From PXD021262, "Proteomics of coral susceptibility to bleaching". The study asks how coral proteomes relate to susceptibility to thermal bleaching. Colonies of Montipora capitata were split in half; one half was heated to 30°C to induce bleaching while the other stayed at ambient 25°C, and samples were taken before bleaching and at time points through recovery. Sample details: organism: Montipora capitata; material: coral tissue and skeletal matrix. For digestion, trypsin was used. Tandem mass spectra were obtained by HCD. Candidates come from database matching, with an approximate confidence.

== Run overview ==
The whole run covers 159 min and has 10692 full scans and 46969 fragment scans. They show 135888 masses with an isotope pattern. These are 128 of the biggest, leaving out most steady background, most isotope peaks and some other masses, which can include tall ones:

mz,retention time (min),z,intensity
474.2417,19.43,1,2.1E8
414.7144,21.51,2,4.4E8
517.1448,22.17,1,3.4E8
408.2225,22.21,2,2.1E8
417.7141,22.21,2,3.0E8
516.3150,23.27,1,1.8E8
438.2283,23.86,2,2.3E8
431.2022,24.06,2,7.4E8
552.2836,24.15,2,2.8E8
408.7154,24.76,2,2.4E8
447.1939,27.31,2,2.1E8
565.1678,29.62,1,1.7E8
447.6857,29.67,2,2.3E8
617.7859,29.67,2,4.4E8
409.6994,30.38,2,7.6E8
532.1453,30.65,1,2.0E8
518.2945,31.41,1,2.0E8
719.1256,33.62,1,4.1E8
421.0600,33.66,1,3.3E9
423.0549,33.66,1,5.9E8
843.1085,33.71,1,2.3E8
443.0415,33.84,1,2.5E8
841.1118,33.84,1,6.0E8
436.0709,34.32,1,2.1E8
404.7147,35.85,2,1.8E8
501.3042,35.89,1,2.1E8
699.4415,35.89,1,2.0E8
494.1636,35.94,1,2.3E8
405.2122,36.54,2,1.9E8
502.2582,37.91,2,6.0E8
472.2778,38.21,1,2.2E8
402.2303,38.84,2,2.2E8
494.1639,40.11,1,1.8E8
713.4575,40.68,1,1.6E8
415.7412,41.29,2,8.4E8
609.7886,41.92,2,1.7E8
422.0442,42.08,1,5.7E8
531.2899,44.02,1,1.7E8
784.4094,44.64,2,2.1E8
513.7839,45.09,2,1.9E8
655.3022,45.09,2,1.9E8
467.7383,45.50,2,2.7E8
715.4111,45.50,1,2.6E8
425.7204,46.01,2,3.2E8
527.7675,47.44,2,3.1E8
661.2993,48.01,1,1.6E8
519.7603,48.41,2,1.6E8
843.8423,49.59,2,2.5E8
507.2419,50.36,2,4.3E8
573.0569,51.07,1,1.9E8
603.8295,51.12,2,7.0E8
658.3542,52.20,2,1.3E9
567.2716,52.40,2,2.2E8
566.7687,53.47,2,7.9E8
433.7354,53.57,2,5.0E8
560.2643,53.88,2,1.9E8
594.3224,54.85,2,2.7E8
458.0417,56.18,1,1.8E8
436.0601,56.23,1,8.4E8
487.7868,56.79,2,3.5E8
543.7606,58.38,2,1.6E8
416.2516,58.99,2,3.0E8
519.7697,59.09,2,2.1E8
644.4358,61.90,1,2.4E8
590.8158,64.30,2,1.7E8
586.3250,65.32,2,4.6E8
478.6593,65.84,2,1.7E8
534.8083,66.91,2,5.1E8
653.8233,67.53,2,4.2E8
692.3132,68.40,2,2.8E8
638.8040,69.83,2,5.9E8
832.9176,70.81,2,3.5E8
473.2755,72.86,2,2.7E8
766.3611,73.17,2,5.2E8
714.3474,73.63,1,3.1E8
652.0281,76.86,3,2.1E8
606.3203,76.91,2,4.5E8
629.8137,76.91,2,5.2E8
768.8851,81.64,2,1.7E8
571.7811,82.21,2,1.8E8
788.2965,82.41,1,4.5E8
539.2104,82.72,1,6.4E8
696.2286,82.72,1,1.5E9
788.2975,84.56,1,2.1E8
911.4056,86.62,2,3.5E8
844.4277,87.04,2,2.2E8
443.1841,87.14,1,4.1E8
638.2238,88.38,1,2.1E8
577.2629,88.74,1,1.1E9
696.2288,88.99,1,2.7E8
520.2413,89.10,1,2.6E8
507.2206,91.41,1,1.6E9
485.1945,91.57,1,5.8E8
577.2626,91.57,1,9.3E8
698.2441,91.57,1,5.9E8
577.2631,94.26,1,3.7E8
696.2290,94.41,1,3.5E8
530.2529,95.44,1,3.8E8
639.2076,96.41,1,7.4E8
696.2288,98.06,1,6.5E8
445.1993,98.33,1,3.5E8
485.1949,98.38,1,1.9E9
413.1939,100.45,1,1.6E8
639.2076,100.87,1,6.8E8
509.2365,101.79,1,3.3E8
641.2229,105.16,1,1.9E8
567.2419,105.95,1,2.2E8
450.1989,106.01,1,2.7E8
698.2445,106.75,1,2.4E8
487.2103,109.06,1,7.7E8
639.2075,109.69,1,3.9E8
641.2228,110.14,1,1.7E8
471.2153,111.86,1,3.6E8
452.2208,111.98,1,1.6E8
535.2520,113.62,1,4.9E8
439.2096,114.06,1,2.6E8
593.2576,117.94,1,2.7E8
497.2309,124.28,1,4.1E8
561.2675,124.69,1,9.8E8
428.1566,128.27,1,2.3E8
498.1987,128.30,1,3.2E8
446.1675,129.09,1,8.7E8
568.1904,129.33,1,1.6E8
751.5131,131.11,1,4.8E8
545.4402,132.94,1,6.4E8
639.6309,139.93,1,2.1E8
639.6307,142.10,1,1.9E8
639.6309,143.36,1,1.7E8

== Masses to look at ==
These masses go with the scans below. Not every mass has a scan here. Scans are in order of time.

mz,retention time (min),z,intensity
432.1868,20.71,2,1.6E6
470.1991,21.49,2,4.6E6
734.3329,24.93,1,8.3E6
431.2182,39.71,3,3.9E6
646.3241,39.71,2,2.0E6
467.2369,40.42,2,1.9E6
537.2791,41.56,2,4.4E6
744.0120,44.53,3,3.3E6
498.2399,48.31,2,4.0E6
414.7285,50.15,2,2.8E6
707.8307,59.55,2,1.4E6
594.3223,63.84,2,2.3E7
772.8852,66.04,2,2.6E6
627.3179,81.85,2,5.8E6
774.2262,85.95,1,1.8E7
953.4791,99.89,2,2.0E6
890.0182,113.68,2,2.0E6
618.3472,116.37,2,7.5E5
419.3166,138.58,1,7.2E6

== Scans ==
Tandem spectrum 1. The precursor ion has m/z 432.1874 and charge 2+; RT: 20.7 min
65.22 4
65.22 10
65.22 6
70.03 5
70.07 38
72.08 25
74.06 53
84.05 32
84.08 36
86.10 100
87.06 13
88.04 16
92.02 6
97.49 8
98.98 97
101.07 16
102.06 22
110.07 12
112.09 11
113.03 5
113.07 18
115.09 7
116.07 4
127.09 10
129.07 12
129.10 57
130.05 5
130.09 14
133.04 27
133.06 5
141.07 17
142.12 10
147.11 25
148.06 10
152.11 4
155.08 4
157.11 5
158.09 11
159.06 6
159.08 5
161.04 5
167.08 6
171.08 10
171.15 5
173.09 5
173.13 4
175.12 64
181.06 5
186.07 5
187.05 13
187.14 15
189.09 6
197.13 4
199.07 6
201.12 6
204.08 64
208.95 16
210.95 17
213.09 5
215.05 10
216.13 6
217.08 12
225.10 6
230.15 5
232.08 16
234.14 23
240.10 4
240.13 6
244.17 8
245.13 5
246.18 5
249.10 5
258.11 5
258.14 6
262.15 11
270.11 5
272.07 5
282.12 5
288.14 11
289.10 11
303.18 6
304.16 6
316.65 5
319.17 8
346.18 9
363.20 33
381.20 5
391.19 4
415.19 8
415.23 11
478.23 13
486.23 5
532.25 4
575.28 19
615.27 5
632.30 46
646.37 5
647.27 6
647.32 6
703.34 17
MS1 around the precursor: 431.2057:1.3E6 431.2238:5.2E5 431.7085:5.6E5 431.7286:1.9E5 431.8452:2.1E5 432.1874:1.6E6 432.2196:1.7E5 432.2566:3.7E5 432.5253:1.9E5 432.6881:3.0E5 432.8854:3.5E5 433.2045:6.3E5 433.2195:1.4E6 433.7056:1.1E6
Assigned peaks: 175.12 y1, 204.08 a2, 74.06 Imm-T, 632.30 y6, 70.07 Imm-P, 363.20 y3, 133.04 a1, 575.28 y5, 703.34 y7, 88.04 Imm-D, 232.08 b2, 478.23 y4, 288.14 y5^2+, 158.09 y1-NH3, 112.09 Imm-R-NH3, 262.15 y2, 289.10 b3, 245.13 y2-NH3, 270.11 internal-GPD, 615.27 y6-NH3, 316.65 y6^2+, 157.11 y1-H2O
Best candidate: C[+57.0215]AGPDTSR (99%)

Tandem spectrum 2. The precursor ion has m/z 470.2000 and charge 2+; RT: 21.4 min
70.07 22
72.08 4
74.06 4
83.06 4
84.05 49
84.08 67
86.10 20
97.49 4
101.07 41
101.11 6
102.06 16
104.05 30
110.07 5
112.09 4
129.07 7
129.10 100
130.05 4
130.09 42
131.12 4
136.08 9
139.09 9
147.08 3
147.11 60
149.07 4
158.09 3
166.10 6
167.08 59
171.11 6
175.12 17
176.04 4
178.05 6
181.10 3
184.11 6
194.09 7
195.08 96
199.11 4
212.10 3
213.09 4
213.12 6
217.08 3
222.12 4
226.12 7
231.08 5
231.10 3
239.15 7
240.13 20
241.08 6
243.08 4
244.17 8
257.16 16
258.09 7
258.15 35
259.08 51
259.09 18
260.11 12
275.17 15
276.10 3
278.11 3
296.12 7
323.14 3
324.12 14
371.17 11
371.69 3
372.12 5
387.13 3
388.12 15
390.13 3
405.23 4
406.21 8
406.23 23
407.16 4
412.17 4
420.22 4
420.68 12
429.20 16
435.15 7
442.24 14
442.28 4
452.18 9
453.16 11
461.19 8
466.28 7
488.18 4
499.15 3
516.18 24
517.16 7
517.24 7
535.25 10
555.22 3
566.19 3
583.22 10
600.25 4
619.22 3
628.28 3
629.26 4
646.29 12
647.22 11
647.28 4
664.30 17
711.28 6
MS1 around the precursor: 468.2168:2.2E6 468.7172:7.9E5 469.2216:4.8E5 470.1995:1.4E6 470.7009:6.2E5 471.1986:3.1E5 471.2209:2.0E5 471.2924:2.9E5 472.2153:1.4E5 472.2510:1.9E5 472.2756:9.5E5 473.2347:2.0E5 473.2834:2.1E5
Assigned peaks: 129.10 y1-H2O, 84.08 Imm-K-NH3, 147.11 y1, 259.08 b2-NH3, 84.05 Imm-E-H2O, 130.09 y1-NH3, 101.07 a1, 258.15 y2-NH3, 104.05 Imm-M, 516.18 b4-H2O, 664.30 y5, 102.06 Imm-E, 257.16 y2-H2O, 388.12 b3-NH3, 275.17 y2, 646.29 y5-H2O, 647.22 b5-H2O, 535.25 y4, 461.19 prec-H2O^2+, 406.21 y3, 258.09 b2-H2O, 517.24 y4-H2O, 517.16 b4-NH3, 101.11 Imm-K, 372.12 internal-EEM-H2O, 647.28 y5-NH3, 390.13 internal-EEM, 276.10 b2, 387.13 b3-H2O, 212.10 b2-CH4SO
Best candidate: QM[+15.9949]EEMQK (99%)

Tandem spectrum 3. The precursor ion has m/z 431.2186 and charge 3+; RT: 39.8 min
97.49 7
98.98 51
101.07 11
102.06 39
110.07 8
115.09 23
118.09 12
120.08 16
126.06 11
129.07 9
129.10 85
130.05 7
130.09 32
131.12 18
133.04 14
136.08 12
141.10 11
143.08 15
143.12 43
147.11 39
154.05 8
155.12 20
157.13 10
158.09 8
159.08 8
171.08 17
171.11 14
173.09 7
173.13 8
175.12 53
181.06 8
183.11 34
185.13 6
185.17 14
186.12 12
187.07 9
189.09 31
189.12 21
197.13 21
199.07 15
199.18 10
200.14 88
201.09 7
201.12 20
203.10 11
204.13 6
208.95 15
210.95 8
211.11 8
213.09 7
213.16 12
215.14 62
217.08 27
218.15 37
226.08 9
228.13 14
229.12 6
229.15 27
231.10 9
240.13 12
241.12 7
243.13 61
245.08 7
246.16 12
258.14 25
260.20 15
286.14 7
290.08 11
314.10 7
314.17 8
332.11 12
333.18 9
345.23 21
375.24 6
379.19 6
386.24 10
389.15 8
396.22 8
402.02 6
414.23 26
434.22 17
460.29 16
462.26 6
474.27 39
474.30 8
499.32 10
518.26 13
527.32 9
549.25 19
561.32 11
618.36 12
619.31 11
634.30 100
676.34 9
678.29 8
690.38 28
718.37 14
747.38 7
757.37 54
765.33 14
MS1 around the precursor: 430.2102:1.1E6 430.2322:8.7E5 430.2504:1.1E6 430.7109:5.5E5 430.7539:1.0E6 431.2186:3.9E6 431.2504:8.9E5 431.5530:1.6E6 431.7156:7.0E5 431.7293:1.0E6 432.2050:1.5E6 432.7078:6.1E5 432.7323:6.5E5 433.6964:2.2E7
Assigned peaks: 200.14 y2-H2O, 129.10 y1-H2O, 102.06 Imm-E, 147.11 y1, 218.15 y2, 130.09 y1-NH3, 414.23 b4, 258.14 b2, 201.12 y2-NH3, 549.25 y5, 434.22 y4, 765.33 y7, 240.13 b2-H2O, 386.24 a4, 499.32 a5, 527.32 b5, 333.18 y3, 396.22 b4-H2O, 678.29 y6, 241.12 b2-NH3
Best candidate: KEGVISEDTDAK (99%)

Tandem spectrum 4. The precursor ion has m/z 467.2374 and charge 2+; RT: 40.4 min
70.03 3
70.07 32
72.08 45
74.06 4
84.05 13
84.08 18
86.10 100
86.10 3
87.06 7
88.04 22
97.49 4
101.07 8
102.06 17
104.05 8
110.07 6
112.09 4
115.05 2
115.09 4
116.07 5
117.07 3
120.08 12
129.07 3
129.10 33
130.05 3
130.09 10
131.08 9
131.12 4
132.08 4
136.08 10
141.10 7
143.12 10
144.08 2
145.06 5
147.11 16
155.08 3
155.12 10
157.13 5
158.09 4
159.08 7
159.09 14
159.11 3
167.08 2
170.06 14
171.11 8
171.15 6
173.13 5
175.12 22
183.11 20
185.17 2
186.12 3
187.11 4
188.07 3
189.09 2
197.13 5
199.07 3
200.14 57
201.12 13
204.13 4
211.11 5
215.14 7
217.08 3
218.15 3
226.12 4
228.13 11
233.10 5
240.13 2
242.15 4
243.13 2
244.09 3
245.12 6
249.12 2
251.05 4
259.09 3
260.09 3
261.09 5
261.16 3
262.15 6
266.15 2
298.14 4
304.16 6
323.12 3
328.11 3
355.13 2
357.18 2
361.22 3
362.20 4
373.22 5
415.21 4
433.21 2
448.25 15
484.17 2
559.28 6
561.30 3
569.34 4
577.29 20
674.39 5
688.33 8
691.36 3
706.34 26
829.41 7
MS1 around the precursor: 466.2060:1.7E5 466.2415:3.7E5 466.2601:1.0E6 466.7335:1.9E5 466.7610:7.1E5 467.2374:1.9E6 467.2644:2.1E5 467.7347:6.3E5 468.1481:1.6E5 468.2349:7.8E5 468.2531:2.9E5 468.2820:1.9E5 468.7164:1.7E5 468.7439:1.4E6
Assigned peaks: 86.10 Imm-L/I, 200.14 a2, 72.08 Imm-V, 706.34 y6, 175.12 y1, 577.29 y5, 102.06 Imm-E, 448.25 y4, 84.05 Imm-E-H2O, 228.13 b2, 688.33 y6-H2O, 87.06 a1, 245.12 y2-NH3, 262.15 y2, 559.28 y5-H2O, 211.11 b2-NH3, 158.09 y1-NH3, 112.09 Imm-R-NH3, 361.22 y3, 357.18 b3
Best candidate: NLEESVSR (99%)

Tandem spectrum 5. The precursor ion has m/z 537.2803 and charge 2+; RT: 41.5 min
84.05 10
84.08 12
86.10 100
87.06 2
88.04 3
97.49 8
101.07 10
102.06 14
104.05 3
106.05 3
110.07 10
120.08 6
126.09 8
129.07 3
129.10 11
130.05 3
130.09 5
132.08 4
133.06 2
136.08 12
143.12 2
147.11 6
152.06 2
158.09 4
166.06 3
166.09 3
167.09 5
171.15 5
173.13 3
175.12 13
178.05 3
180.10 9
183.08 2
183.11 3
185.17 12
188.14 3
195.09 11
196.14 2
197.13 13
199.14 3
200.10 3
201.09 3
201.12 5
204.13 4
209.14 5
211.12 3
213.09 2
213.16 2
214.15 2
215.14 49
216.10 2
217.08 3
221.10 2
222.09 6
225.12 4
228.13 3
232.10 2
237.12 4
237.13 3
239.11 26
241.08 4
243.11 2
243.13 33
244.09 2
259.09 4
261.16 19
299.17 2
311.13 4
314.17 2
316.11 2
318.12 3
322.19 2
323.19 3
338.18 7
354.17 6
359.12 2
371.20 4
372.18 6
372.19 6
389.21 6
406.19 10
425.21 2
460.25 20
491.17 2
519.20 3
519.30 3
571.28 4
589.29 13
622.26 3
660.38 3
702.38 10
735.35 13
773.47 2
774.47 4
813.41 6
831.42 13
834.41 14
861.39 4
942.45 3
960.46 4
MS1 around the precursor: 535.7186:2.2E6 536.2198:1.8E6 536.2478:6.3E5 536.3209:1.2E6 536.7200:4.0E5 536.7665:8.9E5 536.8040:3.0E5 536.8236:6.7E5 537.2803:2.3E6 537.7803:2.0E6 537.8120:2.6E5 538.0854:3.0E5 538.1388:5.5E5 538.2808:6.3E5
Assigned peaks: no ion series assigned
Best candidate: no reliable match

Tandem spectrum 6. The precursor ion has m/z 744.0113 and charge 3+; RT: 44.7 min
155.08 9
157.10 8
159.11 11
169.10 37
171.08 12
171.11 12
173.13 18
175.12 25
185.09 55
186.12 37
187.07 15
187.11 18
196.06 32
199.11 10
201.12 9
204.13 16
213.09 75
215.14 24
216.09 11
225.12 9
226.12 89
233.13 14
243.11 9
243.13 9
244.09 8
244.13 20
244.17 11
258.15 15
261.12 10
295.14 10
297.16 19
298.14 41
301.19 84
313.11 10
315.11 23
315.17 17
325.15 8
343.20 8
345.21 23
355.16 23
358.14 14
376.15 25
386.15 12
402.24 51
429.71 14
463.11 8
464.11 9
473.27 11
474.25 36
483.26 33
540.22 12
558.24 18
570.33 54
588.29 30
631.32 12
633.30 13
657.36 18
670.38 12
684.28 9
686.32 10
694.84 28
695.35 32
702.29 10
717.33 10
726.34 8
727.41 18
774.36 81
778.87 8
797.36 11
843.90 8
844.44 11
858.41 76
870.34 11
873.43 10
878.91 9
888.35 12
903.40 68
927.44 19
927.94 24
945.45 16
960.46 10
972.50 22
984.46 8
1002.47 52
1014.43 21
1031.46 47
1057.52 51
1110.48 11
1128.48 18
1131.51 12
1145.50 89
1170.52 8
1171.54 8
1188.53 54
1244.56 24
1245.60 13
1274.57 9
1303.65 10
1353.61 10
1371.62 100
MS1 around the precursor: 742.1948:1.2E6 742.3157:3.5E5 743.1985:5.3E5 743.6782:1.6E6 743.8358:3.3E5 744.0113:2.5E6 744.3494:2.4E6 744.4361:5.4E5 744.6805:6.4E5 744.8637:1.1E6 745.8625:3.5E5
Assigned peaks: 1371.62 y14, 226.12 internal-PAG, 213.09 b2, 185.09 a2, 570.33 y6, 1057.52 y11, 402.24 y4, 298.14 internal-PAE, 483.26 internal-PAEGK, 376.15 b3, 927.94 y19^2+ 13C, 355.16 internal-PAEG, 315.11 internal-PGC[+57.0215], 345.21 y3, 297.16 internal-EGK-H2O, 927.44 y19^2+, 657.36 y7, 315.17 internal-EGK, 358.14 b3-H2O, 473.27 y5, 686.32 y14^2+, 1353.61 y14-H2O, 960.46 y10, 873.43 y9, 878.91 y18^2+, 1274.57 y13, 778.87 y16^2+
Best candidate: DPYPAEGKPGC[+57.0215]PSESSPAGPTK at M+1 (99%)

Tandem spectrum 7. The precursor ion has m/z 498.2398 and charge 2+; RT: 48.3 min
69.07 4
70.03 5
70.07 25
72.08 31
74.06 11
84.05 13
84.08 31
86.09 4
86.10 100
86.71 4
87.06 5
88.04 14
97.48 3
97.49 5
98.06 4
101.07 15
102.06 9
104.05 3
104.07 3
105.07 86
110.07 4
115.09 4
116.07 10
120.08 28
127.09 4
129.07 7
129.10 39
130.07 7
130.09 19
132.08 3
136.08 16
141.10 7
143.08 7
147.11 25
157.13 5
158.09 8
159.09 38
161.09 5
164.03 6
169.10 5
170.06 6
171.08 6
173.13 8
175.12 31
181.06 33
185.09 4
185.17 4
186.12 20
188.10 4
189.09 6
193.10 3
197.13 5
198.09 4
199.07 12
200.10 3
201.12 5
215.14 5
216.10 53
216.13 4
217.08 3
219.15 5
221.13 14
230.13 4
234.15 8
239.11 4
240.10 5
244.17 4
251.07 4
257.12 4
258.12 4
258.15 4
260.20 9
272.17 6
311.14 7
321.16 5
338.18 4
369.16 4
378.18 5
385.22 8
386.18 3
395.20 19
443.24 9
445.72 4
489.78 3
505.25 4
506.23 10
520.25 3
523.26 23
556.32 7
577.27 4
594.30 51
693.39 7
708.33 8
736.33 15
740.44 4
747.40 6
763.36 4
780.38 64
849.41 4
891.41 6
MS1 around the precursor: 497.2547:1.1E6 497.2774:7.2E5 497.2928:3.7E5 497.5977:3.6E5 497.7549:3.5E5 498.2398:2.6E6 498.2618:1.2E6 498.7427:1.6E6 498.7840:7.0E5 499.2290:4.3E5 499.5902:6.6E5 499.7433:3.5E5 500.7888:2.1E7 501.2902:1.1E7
Assigned peaks: 780.38 y6, 216.10 b2, 594.30 y5, 159.09 Imm-W, 175.12 y1, 523.26 y4, 395.20 y3, 136.08 Imm-Y, 101.07 Imm-Q, 84.05 Imm-Q-NH3, 199.07 b2-NH3, 506.23 y4-NH3, 158.09 y1-NH3, 891.41 y7-NH3, 321.16 y2-NH3, 378.18 y3-NH3, 188.10 a2, 198.09 b2-H2O, 763.36 y6-NH3, 577.27 y5-NH3, 505.25 y4-H2O, 257.12 internal-AQG, 338.18 y2, 386.18 internal-QWA
Best candidate: SQWAQGYR (99%)

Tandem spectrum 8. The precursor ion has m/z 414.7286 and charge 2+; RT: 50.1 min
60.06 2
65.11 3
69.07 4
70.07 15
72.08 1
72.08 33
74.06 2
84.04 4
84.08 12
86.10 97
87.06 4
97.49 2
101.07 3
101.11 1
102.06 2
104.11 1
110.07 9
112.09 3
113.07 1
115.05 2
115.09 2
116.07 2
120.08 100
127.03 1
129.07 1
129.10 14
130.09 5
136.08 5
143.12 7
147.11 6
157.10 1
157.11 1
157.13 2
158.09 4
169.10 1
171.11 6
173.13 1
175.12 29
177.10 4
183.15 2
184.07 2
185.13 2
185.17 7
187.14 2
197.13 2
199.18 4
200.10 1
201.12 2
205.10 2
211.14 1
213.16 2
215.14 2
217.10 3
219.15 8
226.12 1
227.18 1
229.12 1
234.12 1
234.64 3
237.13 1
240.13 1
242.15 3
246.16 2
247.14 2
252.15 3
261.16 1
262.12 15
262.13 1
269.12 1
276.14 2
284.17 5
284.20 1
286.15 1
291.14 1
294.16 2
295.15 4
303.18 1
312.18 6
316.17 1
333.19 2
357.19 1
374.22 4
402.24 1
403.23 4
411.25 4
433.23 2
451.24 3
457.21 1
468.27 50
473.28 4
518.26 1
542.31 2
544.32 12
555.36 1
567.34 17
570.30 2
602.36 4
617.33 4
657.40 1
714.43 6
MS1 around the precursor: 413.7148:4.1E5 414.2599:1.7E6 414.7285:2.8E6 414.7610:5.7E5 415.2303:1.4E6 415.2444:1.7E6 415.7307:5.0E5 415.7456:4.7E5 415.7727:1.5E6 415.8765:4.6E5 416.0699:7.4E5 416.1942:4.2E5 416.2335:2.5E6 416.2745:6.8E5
Assigned peaks: 120.08 Imm-F, 468.27 y4, 72.08 Imm-V, 175.12 y1, 567.34 y5, 262.12 b3, 129.10 internal-VG-CO, 110.07 Imm-H, 219.15 internal-FV-CO, 312.18 y2, 284.17 y5^2+, 295.15 y2-NH3, 158.09 y1-NH3, 411.25 y3, 177.10 internal-GF-CO, 87.06 a2, 451.24 y4-NH3, 234.64 y4^2+, 112.09 Imm-R-NH3, 115.05 b2, 294.16 internal-GVH, 205.10 internal-GF, 247.14 internal-FV, 157.11 y1-H2O, 157.10 internal-VG, 234.12 a3, 237.13 internal-VH
Best candidate: GGFVGVHR (85%) / none of these (15%)

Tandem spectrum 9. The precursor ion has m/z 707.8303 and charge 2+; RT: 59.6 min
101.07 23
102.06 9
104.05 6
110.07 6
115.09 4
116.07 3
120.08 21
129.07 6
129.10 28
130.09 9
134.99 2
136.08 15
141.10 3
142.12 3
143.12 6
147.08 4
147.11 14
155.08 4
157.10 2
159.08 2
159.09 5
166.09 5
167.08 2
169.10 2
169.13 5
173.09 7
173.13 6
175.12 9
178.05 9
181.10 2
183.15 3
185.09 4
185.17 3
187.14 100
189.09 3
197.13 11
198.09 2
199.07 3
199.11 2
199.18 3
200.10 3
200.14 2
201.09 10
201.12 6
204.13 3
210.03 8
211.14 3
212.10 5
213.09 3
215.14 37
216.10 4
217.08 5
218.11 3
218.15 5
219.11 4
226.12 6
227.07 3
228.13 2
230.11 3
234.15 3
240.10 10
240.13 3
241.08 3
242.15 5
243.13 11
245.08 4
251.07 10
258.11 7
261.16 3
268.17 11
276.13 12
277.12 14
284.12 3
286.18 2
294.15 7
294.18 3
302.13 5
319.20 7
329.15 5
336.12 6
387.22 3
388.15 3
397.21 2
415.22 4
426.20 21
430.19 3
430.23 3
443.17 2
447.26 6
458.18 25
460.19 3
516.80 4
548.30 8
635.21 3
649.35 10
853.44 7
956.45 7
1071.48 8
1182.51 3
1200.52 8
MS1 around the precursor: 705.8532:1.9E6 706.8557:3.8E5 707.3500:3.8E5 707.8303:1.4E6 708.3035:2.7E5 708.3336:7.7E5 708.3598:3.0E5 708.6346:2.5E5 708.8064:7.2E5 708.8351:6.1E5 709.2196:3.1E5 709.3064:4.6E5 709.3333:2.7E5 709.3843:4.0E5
Assigned peaks: 187.14 a2, 215.14 b2, 129.10 y1-H2O, 101.07 Imm-Q, 120.08 Imm-F, 147.11 y1, 197.13 b2-H2O, 649.35 y6, 102.06 Imm-E, 130.09 y1-NH3, 1071.48 y10, 1200.52 y11, 548.30 y5, 956.45 y9, 319.20 y3, 853.44 y8, 447.26 y4, 201.12 y2-NH3, 218.15 y2, 1182.51 y11-H2O, 430.23 y4-NH3, 200.14 y2-H2O
Best candidate: TLEDCGFTTQTAK (99%)

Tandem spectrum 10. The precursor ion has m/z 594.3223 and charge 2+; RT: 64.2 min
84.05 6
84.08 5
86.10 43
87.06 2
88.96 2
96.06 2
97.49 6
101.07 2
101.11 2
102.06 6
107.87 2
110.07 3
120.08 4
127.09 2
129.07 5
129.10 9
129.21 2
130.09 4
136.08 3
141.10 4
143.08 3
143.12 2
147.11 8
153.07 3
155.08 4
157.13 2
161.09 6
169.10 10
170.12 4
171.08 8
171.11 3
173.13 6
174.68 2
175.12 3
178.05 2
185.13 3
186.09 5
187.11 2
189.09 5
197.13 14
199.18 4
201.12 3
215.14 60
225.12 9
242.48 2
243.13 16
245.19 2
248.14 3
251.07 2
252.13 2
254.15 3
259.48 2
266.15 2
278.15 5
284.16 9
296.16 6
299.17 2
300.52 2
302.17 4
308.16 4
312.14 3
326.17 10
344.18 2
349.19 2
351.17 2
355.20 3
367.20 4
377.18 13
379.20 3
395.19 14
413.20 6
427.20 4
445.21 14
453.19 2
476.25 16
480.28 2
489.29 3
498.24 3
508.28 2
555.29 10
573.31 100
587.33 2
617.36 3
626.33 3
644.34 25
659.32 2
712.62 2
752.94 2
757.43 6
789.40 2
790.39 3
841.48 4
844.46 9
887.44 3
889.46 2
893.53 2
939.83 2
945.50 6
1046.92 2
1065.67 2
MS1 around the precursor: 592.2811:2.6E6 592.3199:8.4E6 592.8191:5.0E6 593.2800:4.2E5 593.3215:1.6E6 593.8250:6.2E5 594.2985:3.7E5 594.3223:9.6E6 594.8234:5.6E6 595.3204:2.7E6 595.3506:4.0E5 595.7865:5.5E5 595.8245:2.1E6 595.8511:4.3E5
Assigned peaks: 573.31 y5, 215.14 a2, 86.10 Imm-L/I, 644.34 y6, 476.25 y4, 243.13 b2, 169.10 internal-AP, 326.17 b3-H2O, 555.29 y5-H2O, 225.12 b2-H2O, 284.16 internal-ITS-H2O, 129.10 y1-H2O, 844.46 y8, 171.08 internal-TS-H2O, 147.11 y1, 945.50 y9, 102.06 a1, 161.09 internal-TS-CO, 413.20 b4-H2O, 84.05 Imm-E-H2O, 757.43 y7, 296.16 internal-PPT, 173.13 internal-SL-CO, 189.09 internal-TS, 278.15 y2, 84.08 Imm-K-NH3, 141.10 internal-AP-CO, 367.20 internal-APPT, 427.20 internal-PPTM, 130.09 y1-NH3, 302.17 internal-ITS, 201.12 internal-SL, 379.20 y3, 626.33 y6-H2O, 185.13 internal-LA, 157.13 internal-LA-CO, 101.11 Imm-K, 266.15 internal-APP, 344.18 b3
Best candidate: EITSLAPPTMK (99%)

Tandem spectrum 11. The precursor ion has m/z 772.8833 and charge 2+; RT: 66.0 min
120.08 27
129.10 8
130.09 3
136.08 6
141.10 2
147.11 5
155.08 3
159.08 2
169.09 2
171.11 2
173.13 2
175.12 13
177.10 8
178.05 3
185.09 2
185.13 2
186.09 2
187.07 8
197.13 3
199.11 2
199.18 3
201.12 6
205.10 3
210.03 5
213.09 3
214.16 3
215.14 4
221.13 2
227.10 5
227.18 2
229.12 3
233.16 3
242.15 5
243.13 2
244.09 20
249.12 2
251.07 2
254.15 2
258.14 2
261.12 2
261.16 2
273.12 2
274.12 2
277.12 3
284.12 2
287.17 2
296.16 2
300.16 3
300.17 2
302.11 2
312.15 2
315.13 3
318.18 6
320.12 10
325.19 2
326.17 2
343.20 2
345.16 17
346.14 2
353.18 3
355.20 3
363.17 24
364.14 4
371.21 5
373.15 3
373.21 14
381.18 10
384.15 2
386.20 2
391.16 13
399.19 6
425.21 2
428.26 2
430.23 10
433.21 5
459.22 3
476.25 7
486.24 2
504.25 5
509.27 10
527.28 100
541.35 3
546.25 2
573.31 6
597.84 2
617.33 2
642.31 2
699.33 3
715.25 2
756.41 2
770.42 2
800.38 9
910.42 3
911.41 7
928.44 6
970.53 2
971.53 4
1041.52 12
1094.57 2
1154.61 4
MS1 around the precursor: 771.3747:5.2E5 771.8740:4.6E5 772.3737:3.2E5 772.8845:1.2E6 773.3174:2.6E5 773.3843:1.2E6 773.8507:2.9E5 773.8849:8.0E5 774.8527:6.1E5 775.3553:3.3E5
Assigned peaks: 527.28 y5, 120.08 Imm-F, 363.17 a4, 244.09 b3, 373.21 y3, 391.16 b4, 1041.52 y10, 381.18 internal-PGPE, 509.27 y5-H2O, 320.12 internal-DGF, 430.23 y4, 800.38 y8, 129.10 y1-H2O, 177.10 internal-GF-CO, 187.07 b2, 911.41 y9-NH3, 476.25 a5, 318.18 internal-GFI, 928.44 y9, 227.10 internal-PE, 147.11 y1, 242.15 internal-IQ, 433.21 internal-DGFI, 504.25 b5, 1154.61 y11, 373.15 b4-H2O, 233.16 internal-FI-CO, 199.18 internal-II-CO, 355.20 y3-H2O, 155.08 internal-PG, 205.10 internal-GF, 699.33 y7, 910.42 y9-H2O, 130.09 y1-NH3, 214.16 internal-IQ-CO, 213.09 internal-DP, 284.12 internal-GPE, 159.08 a2, 258.14 y2-H2O, 185.09 internal-DP-CO, 261.16 internal-FI, 199.11 internal-PE-CO, 343.20 internal-IQT, 227.18 internal-II, 642.31 y6, 617.33 b6, 325.19 internal-IQT-H2O, 486.24 b5-H2O
Best candidate: ADGFIIQTGDPGPEK (99%)

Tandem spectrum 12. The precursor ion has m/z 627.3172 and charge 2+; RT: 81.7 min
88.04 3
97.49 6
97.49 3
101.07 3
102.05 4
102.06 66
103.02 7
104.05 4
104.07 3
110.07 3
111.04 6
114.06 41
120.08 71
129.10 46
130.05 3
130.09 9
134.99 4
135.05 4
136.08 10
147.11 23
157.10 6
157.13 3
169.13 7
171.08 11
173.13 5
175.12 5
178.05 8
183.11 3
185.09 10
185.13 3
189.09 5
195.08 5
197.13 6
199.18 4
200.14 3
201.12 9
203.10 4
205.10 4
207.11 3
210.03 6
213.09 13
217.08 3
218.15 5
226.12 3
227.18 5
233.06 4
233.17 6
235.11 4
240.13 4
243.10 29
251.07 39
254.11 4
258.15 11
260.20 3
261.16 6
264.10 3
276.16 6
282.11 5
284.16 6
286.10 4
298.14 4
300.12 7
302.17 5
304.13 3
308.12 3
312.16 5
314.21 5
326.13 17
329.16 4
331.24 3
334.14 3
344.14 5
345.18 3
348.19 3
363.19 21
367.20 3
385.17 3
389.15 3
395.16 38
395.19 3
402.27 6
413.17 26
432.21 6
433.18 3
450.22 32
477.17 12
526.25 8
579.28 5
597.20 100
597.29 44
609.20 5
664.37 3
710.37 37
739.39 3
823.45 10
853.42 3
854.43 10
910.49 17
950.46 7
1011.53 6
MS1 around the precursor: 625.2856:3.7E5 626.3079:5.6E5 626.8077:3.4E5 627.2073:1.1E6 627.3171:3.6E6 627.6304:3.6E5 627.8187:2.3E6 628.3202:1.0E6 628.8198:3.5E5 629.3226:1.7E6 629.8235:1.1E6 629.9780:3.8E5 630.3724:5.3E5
Assigned peaks: 120.08 Imm-F, 102.06 Imm-E, 129.10 y1-H2O, 597.29 y5, 114.06 b1, 710.37 y6, 450.22 y4, 243.10 b2, 413.17 b4-H2O, 147.11 y1, 363.19 y3, 326.13 b3-H2O, 910.49 y8, 258.15 y2-H2O, 823.45 y7, 130.09 y1-NH3, 526.25 b5-H2O, 284.16 internal-TSL-H2O, 432.21 y4-H2O, 276.16 y2, 1011.53 y9, 314.21 internal-SLI, 579.28 y5-H2O, 302.17 internal-TSL, 344.14 b3, 345.18 y3-H2O, 348.19 internal-IFS
Best candidate: [+42.0106]-AETSLIFSSEK (99%)

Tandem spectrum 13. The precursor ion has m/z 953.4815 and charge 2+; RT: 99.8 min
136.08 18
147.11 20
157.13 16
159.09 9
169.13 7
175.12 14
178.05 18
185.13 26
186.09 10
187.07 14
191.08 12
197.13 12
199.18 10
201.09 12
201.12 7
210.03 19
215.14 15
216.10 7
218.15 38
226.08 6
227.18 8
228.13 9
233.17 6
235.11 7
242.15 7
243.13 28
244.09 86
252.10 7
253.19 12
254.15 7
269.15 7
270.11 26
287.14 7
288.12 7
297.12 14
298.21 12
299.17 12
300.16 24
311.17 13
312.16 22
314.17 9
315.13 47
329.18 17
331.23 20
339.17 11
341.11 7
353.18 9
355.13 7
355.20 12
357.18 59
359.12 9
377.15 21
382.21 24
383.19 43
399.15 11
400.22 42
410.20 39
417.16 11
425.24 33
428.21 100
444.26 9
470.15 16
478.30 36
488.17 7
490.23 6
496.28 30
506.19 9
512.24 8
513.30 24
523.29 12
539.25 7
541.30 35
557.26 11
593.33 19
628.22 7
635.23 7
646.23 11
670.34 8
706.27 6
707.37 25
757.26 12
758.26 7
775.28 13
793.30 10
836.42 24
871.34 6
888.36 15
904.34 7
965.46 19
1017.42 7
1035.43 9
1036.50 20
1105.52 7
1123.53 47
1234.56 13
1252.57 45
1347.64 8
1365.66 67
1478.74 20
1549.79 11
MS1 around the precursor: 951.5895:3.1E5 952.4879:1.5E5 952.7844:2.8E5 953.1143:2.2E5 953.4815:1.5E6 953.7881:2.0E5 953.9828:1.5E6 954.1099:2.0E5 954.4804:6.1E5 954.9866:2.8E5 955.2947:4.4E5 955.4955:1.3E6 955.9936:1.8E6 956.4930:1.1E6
Assigned peaks: no ion series assigned
Best candidate: unidentified

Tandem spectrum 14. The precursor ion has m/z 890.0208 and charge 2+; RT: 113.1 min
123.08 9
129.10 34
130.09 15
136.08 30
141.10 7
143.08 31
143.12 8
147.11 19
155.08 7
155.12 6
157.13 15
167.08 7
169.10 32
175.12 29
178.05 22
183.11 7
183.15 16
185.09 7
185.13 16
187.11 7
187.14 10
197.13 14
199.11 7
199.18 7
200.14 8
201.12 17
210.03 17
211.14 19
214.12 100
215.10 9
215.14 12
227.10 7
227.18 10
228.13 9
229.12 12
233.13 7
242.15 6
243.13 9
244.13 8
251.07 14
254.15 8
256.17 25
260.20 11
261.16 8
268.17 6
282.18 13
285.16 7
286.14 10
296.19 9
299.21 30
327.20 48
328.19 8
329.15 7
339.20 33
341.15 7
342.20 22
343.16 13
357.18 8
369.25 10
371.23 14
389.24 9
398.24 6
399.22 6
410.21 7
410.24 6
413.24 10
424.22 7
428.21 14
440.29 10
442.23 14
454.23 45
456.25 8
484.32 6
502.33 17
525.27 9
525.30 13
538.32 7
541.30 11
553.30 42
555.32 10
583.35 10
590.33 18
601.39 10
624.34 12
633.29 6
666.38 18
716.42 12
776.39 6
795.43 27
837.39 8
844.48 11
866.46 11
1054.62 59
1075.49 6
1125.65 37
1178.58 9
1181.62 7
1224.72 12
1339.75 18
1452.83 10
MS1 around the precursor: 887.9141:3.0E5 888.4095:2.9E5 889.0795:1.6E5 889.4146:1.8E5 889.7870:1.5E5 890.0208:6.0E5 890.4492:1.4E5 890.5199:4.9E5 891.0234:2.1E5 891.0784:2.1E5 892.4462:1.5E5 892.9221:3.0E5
Assigned peaks: 214.12 b3, 1054.62 y9, 327.20 b4, 454.23 internal-PLQD, 553.30 internal-PLQDV, 1125.65 y10, 129.10 y1-H2O, 339.20 internal-PLQ, 143.08 b2, 299.21 a4, 256.17 internal-AAL, 342.20 internal-LLD, 147.11 y1, 666.38 internal-PLQDVI, 1339.75 y12, 502.33 y4, 130.09 y1-NH3, 371.23 y3-H2O, 343.16 internal-QDV, 282.18 internal-APL, 716.42 y6, 1224.72 y11, 844.48 y7, 555.32 b6, 369.25 internal-AALL, 601.39 y5, 440.29 b5, 413.24 internal-ALLD, 1452.83 y13, 286.14 internal-DVA, 389.24 y3, 357.18 internal-LQD, 328.19 internal-LDV, 456.25 internal-LQDV, 268.17 internal-VAP, 399.22 internal-LDVA, 410.24 internal-APLQ
Best candidate: AAALLDVAPLQDVIE[+14.0157]VK (60%) / none of these (40%)

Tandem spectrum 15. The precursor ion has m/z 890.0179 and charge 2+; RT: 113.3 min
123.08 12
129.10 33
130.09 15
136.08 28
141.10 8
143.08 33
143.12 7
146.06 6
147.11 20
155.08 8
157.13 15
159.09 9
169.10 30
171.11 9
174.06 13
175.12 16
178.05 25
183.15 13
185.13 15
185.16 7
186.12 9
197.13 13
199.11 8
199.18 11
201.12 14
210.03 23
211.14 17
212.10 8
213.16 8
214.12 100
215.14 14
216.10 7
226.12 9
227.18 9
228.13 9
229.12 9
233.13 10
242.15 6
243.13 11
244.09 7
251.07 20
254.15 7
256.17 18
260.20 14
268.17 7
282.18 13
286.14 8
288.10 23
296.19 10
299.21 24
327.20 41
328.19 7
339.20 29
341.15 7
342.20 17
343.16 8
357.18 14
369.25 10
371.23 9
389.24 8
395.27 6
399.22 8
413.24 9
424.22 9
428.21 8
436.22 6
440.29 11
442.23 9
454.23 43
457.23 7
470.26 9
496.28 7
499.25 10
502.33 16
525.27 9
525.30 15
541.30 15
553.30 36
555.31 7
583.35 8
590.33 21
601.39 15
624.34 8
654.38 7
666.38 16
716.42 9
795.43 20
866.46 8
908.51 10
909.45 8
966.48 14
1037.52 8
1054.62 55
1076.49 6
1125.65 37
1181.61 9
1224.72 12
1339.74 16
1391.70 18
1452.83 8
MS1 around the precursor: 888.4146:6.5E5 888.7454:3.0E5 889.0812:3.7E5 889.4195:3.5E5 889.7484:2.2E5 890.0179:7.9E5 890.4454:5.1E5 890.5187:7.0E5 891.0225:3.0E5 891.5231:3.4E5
Assigned peaks: 214.12 b3, 1054.62 y9, 454.23 internal-PLQD, 327.20 b4, 1125.65 y10, 553.30 internal-PLQDV, 129.10 y1-H2O, 143.08 b2, 339.20 internal-PLQ, 299.21 a4, 147.11 y1, 256.17 internal-AAL, 342.20 internal-LLD, 666.38 internal-PLQDVI, 502.33 y4, 1339.74 y12, 130.09 y1-NH3, 601.39 y5, 357.18 internal-LQD, 282.18 internal-APL, 1224.72 y11, 440.29 b5, 369.25 internal-AALL, 371.23 y3-H2O, 716.42 y6, 413.24 internal-ALLD, 186.12 a3, 399.22 internal-LDVA, 286.14 internal-DVA, 389.24 y3, 1452.83 y13, 343.16 internal-QDV, 654.38 b7, 328.19 internal-LDV, 555.31 b6, 268.17 internal-VAP
Best candidate: AAALLDVAPLQDVIE[+14.0157]VK (45%) / none of these (55%)

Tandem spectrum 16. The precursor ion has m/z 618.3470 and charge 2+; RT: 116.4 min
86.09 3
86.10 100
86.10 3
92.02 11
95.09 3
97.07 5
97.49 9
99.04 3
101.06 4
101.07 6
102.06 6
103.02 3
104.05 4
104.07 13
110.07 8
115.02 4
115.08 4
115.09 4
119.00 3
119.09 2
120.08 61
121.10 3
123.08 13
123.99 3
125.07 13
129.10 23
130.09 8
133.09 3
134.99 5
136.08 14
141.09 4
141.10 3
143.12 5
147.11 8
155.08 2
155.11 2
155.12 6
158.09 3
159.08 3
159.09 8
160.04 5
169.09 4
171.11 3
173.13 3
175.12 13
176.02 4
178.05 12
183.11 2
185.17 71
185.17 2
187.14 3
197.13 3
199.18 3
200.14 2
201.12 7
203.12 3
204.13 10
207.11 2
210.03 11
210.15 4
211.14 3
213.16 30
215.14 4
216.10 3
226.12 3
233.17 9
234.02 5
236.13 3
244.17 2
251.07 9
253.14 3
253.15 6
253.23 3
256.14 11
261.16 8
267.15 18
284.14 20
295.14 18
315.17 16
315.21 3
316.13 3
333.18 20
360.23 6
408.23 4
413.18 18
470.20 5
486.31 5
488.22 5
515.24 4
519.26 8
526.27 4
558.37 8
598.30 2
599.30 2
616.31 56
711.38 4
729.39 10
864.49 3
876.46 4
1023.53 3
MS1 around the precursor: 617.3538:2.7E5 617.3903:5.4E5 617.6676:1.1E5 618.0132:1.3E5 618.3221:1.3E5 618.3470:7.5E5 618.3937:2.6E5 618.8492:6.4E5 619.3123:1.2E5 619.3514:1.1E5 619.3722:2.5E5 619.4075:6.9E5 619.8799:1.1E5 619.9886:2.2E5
Assigned peaks: 86.10 Imm-L/I, 185.17 a2, 120.08 Imm-F, 616.31 y5, 213.16 b2, 129.10 y1-H2O, 333.18 y3, 284.14 internal-PW, 267.15 internal-FF-CO, 413.18 internal-PWE, 295.14 internal-FF, 315.17 y3-H2O, 256.14 internal-PW-CO, 204.13 y2, 729.39 y6, 233.17 internal-IF-CO, 147.11 y1, 519.26 y4, 159.09 Imm-W, 261.16 internal-IF, 130.09 y1-NH3, 102.06 Imm-E, 360.23 b3, 470.20 internal-PWEG, 876.46 y7, 526.27 internal-LPWE, 408.23 internal-IFF, 711.38 y6-H2O, 211.14 internal-LP, 1023.53 y8, 316.13 internal-WE, 598.30 y5-H2O
Best candidate: VIFFLPWEGK (99%)

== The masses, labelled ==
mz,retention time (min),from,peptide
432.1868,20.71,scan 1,C[+57.0215]AGPDTSR
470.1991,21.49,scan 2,QM[+15.9949]EEMQK
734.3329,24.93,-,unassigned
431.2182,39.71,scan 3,KEGVISEDTDAK
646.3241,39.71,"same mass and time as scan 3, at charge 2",KEGVISEDTDAK
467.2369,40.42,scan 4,NLEESVSR
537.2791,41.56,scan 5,unassigned
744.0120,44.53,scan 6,DPYPAEGKPGC[+57.0215]PSESSPAGPTK at M+1
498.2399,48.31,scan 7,SQWAQGYR
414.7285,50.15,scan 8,GGFVGVHR
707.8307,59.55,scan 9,TLEDCGFTTQTAK
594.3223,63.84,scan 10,EITSLAPPTMK
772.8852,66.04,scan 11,ADGFIIQTGDPGPEK
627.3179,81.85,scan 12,[+42.0106]-AETSLIFSSEK
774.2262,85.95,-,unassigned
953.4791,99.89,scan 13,unassigned
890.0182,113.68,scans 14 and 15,AAALLDVAPLQDVIE[+14.0157]VK (uncertain)
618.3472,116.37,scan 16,VIFFLPWEGK
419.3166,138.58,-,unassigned